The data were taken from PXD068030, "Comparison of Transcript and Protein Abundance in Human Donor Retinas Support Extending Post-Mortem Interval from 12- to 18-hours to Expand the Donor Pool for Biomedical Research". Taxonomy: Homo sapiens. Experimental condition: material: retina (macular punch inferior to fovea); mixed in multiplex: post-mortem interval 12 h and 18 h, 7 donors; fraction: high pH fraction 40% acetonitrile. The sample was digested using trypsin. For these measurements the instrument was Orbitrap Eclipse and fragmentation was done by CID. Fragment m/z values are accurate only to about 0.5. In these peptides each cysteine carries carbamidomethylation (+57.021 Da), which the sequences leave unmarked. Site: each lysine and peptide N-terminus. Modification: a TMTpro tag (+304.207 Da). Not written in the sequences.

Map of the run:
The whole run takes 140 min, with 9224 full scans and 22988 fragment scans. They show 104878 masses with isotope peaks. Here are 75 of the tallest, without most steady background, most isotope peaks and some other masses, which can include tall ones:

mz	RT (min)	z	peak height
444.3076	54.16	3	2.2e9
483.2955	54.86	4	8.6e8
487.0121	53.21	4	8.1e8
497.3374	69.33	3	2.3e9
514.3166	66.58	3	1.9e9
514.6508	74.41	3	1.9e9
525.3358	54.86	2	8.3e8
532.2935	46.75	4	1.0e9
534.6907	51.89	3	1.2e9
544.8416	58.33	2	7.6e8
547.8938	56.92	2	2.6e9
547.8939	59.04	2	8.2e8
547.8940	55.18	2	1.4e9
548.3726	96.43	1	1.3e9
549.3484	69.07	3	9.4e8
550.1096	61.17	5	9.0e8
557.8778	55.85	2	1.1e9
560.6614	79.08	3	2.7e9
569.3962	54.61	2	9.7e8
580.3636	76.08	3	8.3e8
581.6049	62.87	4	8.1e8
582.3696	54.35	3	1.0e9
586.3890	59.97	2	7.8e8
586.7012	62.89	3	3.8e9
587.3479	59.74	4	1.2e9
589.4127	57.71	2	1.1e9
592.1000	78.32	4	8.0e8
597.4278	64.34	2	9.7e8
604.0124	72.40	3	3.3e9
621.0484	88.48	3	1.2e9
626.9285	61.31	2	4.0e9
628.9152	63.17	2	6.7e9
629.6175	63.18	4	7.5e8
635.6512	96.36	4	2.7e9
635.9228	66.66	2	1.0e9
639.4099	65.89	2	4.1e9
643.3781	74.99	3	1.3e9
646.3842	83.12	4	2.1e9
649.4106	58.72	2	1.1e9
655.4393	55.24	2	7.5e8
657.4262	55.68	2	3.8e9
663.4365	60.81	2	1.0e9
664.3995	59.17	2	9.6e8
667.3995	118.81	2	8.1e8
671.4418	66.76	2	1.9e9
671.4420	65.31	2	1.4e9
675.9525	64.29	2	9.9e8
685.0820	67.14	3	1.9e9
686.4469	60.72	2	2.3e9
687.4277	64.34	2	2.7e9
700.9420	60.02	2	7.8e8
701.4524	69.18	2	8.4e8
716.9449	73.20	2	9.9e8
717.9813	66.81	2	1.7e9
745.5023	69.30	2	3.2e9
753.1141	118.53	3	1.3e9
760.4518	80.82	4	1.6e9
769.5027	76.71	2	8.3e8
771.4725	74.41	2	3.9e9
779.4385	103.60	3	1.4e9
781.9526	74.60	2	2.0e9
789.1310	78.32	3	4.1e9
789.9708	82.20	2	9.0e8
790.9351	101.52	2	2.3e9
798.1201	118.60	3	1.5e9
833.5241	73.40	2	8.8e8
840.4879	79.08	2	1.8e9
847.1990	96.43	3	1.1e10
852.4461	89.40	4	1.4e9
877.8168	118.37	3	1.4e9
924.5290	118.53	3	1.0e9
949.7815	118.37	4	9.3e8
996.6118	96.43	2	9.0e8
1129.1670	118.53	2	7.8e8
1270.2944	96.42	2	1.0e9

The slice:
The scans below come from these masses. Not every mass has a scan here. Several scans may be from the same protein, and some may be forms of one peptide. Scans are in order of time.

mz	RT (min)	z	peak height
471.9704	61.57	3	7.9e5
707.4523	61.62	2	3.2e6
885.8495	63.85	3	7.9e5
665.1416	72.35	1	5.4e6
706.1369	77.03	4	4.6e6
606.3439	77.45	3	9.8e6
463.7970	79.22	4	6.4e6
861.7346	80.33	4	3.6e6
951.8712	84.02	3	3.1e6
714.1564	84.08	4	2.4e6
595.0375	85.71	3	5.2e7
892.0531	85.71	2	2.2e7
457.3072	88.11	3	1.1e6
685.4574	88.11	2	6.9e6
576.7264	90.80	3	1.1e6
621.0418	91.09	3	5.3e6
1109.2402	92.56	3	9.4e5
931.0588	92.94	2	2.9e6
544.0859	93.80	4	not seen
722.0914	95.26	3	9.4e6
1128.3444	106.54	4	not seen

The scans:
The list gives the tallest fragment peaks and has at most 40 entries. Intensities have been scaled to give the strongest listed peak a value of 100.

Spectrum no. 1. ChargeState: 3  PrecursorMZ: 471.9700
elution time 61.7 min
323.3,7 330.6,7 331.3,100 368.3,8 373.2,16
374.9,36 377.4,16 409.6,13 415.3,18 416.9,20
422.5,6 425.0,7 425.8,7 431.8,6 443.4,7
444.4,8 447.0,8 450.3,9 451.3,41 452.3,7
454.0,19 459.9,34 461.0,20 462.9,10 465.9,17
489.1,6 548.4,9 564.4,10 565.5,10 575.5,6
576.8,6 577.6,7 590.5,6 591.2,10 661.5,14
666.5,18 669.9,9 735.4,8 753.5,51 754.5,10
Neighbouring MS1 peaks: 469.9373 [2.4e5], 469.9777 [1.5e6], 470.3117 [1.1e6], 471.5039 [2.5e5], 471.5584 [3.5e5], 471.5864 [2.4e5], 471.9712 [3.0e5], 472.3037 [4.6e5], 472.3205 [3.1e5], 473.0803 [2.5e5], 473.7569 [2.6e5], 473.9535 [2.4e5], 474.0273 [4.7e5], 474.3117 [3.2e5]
Peptide candidates: {"TFISPIK": 0.98}
Protein: Complement C3 (C3, P01024)
Fragment assignments:
331.3 → y3(2+)
368.3 → b4-H2O(2+)
374.9 → y4(2+)
377.4 → b4(2+)
416.9 → b5-H2O(2+)
451.3 → y1
452.3 → y1 iso1
564.4 → y2
661.5 → y3
666.5 → b3
735.4 → b4-H2O
753.5 → b4
754.5 → b4 iso1

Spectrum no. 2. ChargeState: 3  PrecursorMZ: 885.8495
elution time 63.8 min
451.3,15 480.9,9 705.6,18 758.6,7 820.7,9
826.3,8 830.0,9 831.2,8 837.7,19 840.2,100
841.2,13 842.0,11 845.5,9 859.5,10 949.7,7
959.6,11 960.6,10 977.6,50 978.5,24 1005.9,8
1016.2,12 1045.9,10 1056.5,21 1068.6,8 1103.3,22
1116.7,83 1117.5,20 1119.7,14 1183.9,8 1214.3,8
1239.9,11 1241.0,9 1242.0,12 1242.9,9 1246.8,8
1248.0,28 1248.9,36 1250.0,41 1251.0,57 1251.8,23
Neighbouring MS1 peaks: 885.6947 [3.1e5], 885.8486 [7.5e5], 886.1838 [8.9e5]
Peptide candidates: {"LNLLTCQVKPNAEDK": 0.99}
Protein: Arf-GAP with SH3 domain, ANK repeat and PH domain-containing protein 1 (ASAP1, Q9ULH1)
Fragment assignments:
451.3 → y1
705.6 → y7(2+)
758.6 → b4
840.2 → b9(2+)
859.5 → b5
949.7 → y11(2+)
959.6 → y6-H2O
977.6 → y6
978.5 → y6 iso1
1005.9 → y12(2+)
1045.9 → b13(2+)
1103.3 → b14(2+)
1119.7 → y14(2+)
1246.8 → b8

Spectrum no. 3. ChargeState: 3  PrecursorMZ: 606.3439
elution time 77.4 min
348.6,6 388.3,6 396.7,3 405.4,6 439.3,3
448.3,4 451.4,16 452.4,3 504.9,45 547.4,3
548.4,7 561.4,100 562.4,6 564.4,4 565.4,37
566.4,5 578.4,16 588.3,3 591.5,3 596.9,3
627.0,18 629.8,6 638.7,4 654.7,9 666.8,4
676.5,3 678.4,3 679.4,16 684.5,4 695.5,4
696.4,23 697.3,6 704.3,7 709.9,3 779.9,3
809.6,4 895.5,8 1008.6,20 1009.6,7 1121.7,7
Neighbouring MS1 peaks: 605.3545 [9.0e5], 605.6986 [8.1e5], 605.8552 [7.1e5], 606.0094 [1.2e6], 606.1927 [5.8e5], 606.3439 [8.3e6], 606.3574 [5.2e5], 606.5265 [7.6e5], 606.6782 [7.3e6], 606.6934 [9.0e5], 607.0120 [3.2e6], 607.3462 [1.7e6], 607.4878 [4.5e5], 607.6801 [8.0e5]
Peptide candidates: {"YYTYLIMNK": 0.99}
Protein: Complement C3 (C3, P01024)
Fragment assignments:
405.4 → y4(2+)
439.3 → b4-H2O(2+)
448.3 → b4(2+)
451.4 → y1
452.4 → y1 iso1
504.9 → b5(2+)
547.4 → y2-H2O
548.4 → y2-NH3
561.4 → b6(2+)
565.4 → y2
566.4 → y2 iso1
627.0 → b7(2+)
678.4 → y3-H2O
679.4 → y3-NH3
696.4 → y3
697.3 → y3 iso1
704.3 → a3
809.6 → y4
895.5 → b4
1008.6 → b5
1009.6 → b5 iso1
1121.7 → b6

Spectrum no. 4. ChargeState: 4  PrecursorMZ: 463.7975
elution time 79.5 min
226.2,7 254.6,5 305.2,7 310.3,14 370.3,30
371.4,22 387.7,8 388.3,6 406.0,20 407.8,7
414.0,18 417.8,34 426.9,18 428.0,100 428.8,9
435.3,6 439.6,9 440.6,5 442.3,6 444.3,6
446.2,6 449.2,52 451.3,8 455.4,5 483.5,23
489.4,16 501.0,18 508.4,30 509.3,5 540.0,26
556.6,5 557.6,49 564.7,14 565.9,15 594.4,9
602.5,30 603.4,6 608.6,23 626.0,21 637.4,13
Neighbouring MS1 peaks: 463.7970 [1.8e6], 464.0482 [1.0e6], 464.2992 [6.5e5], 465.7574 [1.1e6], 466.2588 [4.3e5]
Peptide candidates: {"ALLHLLLHEGK": 0.99}
Protein: Complement C4-A (C4A, P0C0L4) (or a close relative)
Fragment assignments:
226.2 → y1(2+)
370.3 → b4(2+)
387.7 → y4(2+)
417.8 → y8(3+) or b5-H2O(2+)
426.9 → b5(2+)
435.3 → y5-H2O(2+)
444.3 → y5(2+)
449.2 → b9(3+)
451.3 → y1
483.5 → b6(2+)
489.4 → b2
501.0 → y6(2+)
508.4 → y2
509.3 → y2 iso1
540.0 → b7(2+)
557.6 → y7(2+)
602.5 → b3
603.4 → b3 iso1
608.6 → b8(2+)
626.0 → y8(2+)
637.4 → y3

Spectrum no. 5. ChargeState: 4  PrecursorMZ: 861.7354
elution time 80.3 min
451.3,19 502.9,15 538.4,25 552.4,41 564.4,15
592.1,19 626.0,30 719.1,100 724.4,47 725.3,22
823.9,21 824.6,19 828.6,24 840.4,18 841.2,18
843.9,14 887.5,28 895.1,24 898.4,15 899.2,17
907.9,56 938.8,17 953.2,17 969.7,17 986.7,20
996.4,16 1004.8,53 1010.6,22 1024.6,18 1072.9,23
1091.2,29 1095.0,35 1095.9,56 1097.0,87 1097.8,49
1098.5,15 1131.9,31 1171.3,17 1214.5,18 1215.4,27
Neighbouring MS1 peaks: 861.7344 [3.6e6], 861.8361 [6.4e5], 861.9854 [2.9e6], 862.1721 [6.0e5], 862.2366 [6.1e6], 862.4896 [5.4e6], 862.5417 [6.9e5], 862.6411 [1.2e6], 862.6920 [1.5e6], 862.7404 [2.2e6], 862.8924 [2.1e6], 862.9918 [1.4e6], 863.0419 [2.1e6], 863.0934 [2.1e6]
Peptide candidates: {"KGPLVFGEPIAASLGTDGTHYWSK": 0.99}
Protein: Dihydropyrimidinase-related protein 1 (CRMP1, Q14194)
Fragment assignments:
451.3 → y1
502.9 → b4(2+)
538.4 → y2
552.4 → b5(2+)
592.1 → y7(2+)
626.0 → b6(2+)
719.1 → b8(2+)
724.4 → y3
725.3 → y3 iso1
828.6 → y12(2+)
887.5 → y4
895.1 → b12(2+)
907.9 → b21(3+)
938.8 → b13(2+)
969.7 → b22(3+)
1004.8 → y16(2+) or b4
1024.6 → y5
1097.8 → y18(2+)
1131.9 → b17(2+)
1171.3 → y19(2+)

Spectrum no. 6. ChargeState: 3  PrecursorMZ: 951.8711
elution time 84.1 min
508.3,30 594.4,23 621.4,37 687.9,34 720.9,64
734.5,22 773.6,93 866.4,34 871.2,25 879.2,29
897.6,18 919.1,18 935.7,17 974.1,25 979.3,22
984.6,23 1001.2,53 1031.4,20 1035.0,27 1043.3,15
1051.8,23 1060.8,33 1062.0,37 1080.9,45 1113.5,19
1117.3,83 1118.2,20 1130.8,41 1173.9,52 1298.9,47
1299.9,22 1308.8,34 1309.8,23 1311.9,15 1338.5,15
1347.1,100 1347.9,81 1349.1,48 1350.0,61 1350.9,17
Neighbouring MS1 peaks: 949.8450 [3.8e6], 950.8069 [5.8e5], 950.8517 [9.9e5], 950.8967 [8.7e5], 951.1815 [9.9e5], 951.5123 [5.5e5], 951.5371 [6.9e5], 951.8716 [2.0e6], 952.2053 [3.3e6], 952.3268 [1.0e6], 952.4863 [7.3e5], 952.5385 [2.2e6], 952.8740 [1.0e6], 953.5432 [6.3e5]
Peptide candidates: {"SSDFWGEKPNLSYIIGK": 0.99}
Protein: Complement C3 (C3, P01024)
Fragment assignments:
508.3 → y2
594.4 → b3
621.4 → y3
734.5 → y4
773.6 → b8(2+)
871.2 → y10(2+)
879.2 → b10(2+)
897.6 → y5
935.7 → b11(2+) or y11(2+)
979.3 → b12(2+)
984.6 → y6 or b6
1051.8 → b13-H2O(2+)
1060.8 → b13(2+)
1113.5 → b7
1117.3 → b14(2+)
1130.8 → y14(2+)
1173.9 → b15(2+)
1308.8 → y9
1309.8 → y9 iso1

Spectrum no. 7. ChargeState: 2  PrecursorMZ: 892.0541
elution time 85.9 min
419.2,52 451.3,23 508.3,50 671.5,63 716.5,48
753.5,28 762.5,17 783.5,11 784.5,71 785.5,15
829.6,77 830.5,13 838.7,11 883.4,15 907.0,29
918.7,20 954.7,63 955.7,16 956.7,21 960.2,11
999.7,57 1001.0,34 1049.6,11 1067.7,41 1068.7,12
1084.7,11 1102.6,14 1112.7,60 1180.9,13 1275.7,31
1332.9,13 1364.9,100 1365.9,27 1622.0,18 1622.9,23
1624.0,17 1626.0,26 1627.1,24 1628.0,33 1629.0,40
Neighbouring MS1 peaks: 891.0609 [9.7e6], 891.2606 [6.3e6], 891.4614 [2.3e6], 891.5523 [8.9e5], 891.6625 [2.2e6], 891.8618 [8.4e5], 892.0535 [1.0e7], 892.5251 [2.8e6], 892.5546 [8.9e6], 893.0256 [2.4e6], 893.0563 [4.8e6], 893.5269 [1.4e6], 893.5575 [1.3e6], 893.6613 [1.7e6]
Peptide candidates: {"NPSLLGILYGK": 0.99}
Protein: 1-acyl-sn-glycerol-3-phosphate acyltransferase gamma (AGPAT3, Q9NRZ7)
Fragment assignments:
419.2 → b1
451.3 → y1
508.3 → y2
671.5 → y3
716.5 → b4
784.5 → y4
785.5 → y4 iso1
829.6 → b5
830.5 → b5 iso1
883.4 → p-H2O(2+)
954.7 → y6
955.7 → y6 iso1
999.7 → b7
1067.7 → y7
1068.7 → y7 iso1
1084.7 → a8
1112.7 → b8
1180.9 → y8
1275.7 → b9
1332.9 → b10
1364.9 → y10
1365.9 → y10 iso1

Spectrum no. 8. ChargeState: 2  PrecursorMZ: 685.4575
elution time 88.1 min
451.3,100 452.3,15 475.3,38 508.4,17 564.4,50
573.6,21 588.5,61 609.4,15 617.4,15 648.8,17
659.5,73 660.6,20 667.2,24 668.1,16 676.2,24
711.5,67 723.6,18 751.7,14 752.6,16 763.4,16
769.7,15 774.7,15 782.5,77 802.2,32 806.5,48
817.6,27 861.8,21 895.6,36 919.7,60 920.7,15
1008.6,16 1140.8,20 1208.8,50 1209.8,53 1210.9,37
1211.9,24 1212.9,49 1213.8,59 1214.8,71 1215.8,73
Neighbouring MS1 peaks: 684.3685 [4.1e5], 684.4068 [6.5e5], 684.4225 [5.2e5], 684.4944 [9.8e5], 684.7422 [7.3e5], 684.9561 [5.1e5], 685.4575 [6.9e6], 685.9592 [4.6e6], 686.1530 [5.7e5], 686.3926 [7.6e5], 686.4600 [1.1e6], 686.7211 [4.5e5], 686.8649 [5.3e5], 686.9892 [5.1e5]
Peptide candidates: {"GLLAFLK": 0.99}
Protein: 1-acyl-sn-glycerol-3-phosphate acyltransferase gamma (AGPAT3, Q9NRZ7)
Fragment assignments:
451.3 → y1
452.3 → y1 iso1
475.3 → b2
564.4 → y2
588.5 → b3
659.5 → b4
660.6 → b4 iso1
711.5 → y3
782.5 → y4
806.5 → b5
895.6 → y5
919.7 → b6
920.7 → b6 iso1
1008.6 → y6

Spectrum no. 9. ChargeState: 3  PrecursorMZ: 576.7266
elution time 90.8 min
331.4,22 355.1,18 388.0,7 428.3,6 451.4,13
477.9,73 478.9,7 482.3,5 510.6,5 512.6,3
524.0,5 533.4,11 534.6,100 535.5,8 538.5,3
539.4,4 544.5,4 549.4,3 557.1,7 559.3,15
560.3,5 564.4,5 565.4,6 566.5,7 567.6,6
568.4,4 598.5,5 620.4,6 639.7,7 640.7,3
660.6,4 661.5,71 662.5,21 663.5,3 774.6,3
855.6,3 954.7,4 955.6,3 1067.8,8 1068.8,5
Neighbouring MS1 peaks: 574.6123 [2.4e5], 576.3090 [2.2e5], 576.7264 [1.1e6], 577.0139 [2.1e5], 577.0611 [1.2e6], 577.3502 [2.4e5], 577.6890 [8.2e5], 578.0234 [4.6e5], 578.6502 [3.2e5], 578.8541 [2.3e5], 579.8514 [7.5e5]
Peptide candidates: {"NIPIIVLPLK": 0.99}
Protein: Immunoglobulin superfamily member 3 (IGSF3, O75054)
Fragment assignments:
331.4 → y3(2+)
388.0 → y4(2+)
451.4 → y1
477.9 → b6(2+)
534.6 → b7(2+)
564.4 → y2
639.7 → b9(2+)
661.5 → y3
662.5 → y3 iso1
774.6 → y4
855.6 → b5
954.7 → b6
955.6 → b6 iso1
1067.8 → b7
1068.8 → b7 iso1

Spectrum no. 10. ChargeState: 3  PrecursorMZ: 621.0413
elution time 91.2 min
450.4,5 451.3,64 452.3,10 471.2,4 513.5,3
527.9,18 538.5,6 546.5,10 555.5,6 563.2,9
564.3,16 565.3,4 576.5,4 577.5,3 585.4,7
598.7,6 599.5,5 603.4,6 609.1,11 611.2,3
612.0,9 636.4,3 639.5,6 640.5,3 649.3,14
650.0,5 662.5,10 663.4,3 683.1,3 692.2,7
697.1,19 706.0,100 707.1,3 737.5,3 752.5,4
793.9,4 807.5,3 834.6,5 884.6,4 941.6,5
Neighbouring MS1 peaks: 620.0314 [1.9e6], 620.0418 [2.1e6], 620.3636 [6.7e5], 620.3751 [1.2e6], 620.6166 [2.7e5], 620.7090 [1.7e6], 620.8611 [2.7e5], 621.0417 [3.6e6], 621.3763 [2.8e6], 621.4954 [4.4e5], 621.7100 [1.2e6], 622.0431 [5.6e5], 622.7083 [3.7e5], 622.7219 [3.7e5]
Peptide candidates: {"FALTFGLDQLK": 0.65, "FALTFGLDQIK": 0.35}
Mass alone cannot separate the I and L versions.
Protein: Cohesin subunit SA-2 (STAG2, Q8N3U4) (or a close relative)
Fragment assignments, assuming the first:
451.3 → y1
527.9 → b7(2+)
546.5 → y2-H2O
563.2 → y7(2+)
585.4 → b8(2+)
636.4 → b3
649.3 → b9(2+)
697.1 → b10-H2O(2+) or y10-NH3(2+)
706.0 → b10(2+)
737.5 → b4
807.5 → y4
884.6 → b5
941.6 → b6

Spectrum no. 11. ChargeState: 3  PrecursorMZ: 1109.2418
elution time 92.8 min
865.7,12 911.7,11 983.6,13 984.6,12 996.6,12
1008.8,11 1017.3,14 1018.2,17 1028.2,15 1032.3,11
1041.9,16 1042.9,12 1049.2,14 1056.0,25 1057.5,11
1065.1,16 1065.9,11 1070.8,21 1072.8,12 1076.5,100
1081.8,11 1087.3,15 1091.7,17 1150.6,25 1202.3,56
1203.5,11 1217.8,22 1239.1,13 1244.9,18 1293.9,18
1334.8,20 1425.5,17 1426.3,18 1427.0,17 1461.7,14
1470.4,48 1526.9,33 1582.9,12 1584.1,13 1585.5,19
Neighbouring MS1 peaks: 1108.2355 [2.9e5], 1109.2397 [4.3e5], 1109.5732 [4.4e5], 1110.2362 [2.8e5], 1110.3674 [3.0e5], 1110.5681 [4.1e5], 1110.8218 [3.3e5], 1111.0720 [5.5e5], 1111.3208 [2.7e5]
Peptide candidates: none found

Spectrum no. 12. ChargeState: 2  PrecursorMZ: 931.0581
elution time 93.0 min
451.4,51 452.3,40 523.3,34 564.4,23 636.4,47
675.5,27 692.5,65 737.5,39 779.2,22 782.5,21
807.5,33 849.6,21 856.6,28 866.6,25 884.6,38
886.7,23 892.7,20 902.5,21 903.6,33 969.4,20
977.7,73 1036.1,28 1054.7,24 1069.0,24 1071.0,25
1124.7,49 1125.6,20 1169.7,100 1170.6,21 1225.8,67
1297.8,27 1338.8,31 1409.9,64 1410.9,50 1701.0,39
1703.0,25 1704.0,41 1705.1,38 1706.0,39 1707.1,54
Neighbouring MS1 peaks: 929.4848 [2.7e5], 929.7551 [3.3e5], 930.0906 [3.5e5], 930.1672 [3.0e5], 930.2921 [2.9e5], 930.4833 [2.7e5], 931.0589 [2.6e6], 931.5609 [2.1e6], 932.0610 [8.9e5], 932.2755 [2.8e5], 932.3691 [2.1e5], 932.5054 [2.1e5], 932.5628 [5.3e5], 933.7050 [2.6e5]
Peptide candidates: {"FALTFGLDQLK": 0.65, "FALTFGLDQIK": 0.35}
Mass alone cannot separate the I and L versions.
Protein: Cohesin subunit SA-2 (STAG2, Q8N3U4) (or a close relative)
Fragment assignments, assuming the first:
451.4 → y1
523.3 → b2
564.4 → y2
636.4 → b3
675.5 → y3-NH3
692.5 → y3
737.5 → b4
807.5 → y4
856.6 → a5
866.6 → b5-H2O
884.6 → b5
977.7 → y6
1054.7 → b7
1124.7 → y7
1125.6 → y7 iso1
1169.7 → b8
1170.6 → b8 iso1
1225.8 → y8
1297.8 → b9
1338.8 → y9
1409.9 → y10

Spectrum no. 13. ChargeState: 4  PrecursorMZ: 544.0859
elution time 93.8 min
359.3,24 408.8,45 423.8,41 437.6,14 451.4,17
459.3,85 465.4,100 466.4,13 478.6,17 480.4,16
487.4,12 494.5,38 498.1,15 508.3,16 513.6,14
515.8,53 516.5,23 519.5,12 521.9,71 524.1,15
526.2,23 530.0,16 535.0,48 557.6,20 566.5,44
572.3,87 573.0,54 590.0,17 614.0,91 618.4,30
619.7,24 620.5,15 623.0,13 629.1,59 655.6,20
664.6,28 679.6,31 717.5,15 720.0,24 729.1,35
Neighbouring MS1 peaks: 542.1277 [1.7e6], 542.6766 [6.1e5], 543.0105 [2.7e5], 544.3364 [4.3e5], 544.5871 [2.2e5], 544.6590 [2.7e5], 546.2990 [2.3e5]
Peptide candidates: {"ISIVEALTLLNNHK": 0.99}
Protein: NADH dehydrogenase [ubiquinone] 1 alpha subcomplex assembly factor 4 (NDUFAF4, Q9P032)
Fragment assignments:
451.4 → y1
487.4 → b2-H2O
515.8 → b7(2+)
566.5 → b8(2+)
572.3 → y7(2+)
614.0 → b9-H2O(2+)
618.4 → b3
623.0 → b9(2+)
629.1 → y8(2+)
664.6 → y9(2+)
679.6 → b10(2+)
717.5 → b4
729.1 → y10(2+)

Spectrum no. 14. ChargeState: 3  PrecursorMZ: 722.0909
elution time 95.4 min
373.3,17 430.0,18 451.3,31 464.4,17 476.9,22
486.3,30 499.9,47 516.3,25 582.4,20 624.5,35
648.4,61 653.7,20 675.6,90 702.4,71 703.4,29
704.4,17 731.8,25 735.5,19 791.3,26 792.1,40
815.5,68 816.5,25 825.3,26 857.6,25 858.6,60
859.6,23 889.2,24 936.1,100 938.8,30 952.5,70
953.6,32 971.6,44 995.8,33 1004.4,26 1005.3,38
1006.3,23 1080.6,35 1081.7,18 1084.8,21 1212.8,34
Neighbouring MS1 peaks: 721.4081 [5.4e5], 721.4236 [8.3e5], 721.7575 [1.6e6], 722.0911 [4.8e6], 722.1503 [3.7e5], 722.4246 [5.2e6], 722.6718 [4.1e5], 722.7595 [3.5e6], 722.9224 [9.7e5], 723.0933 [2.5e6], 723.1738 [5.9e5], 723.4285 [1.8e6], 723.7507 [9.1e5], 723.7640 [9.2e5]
Peptide candidates: {"ETLPLLLQHLWQVNR": 0.99}
Protein: MMS19 nucleotide excision repair protein homolog (MMS19, Q96T76)
Fragment assignments:
373.3 → b4(2+)
430.0 → b5(2+)
476.9 → y7(2+)
516.3 → y4
648.4 → b3
675.6 → b9(2+)
702.4 → y5
703.4 → y5 iso1
731.8 → b10(2+)
815.5 → y6
816.5 → y6 iso1
825.3 → b11(2+)
858.6 → b5
859.6 → b5 iso1
889.2 → b12(2+)
938.8 → b13(2+)
952.5 → y7
953.6 → y7 iso1
971.6 → b6
995.8 → b14(2+)
1080.6 → y8
1081.7 → y8 iso1
1084.8 → b7
1212.8 → b8

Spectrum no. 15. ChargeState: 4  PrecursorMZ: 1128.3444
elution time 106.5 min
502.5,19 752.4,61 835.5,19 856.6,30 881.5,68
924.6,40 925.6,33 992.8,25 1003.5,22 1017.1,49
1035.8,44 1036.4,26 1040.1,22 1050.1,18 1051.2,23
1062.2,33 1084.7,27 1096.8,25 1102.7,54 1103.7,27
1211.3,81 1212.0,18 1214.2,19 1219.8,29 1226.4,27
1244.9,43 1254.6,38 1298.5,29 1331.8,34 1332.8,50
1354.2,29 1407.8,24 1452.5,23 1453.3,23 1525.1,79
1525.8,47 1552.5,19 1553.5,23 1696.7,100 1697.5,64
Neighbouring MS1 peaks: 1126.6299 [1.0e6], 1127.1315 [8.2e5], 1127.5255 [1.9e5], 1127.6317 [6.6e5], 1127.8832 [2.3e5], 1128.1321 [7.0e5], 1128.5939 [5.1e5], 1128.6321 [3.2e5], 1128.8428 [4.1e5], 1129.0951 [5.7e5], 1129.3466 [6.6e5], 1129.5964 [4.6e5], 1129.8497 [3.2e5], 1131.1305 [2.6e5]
Peptide candidates: no confident match

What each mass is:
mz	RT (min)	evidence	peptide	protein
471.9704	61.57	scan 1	TFISPIK	C3
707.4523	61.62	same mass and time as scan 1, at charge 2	TFISPIK	C3
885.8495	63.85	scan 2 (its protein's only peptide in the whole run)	LNLLTCQVKPNAEDK	ASAP1 (rests on one peptide)
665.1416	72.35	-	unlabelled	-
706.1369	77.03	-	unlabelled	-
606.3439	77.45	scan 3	YYTYLIMNK	C3
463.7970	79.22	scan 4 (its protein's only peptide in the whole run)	ALLHLLLHEGK	C4A (or a close relative) (rests on one peptide)
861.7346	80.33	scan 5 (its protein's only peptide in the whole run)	KGPLVFGEPIAASLGTDGTHYWSK	CRMP1 (rests on one peptide)
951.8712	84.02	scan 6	SSDFWGEKPNLSYIIGK	C3
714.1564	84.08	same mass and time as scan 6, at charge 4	SSDFWGEKPNLSYIIGK	C3
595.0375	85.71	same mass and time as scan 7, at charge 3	NPSLLGILYGK	AGPAT3
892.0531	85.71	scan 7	NPSLLGILYGK	AGPAT3
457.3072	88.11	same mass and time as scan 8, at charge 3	GLLAFLK	AGPAT3
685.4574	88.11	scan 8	GLLAFLK	AGPAT3
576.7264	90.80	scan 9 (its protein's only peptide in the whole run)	NIPIIVLPLK	IGSF3 (rests on one peptide)
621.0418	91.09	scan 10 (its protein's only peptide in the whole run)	FALTFGLDQLK (I or L uncertain)	STAG2 (or a close relative) (rests on one peptide)
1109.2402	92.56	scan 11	unlabelled	-
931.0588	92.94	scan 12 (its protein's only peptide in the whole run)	FALTFGLDQLK (I or L uncertain)	STAG2 (or a close relative) (rests on one peptide)
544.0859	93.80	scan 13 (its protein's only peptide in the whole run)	ISIVEALTLLNNHK	NDUFAF4 (rests on one peptide)
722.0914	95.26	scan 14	ETLPLLLQHLWQVNR	MMS19
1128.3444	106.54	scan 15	unlabelled	-

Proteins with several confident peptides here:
- Scans 1, 3 and 6: 3 peptides of Complement C3 (C3, P01024). These scans cover residues 489-497, 1583-1589 and 1608-1624 of its 1663 residues.
- Scans 7 and 8: 2 peptides of 1-acyl-sn-glycerol-3-phosphate acyltransferase gamma (AGPAT3, Q9NRZ7). These scans cover residues 2-8 and 237-247 of its 376 residues.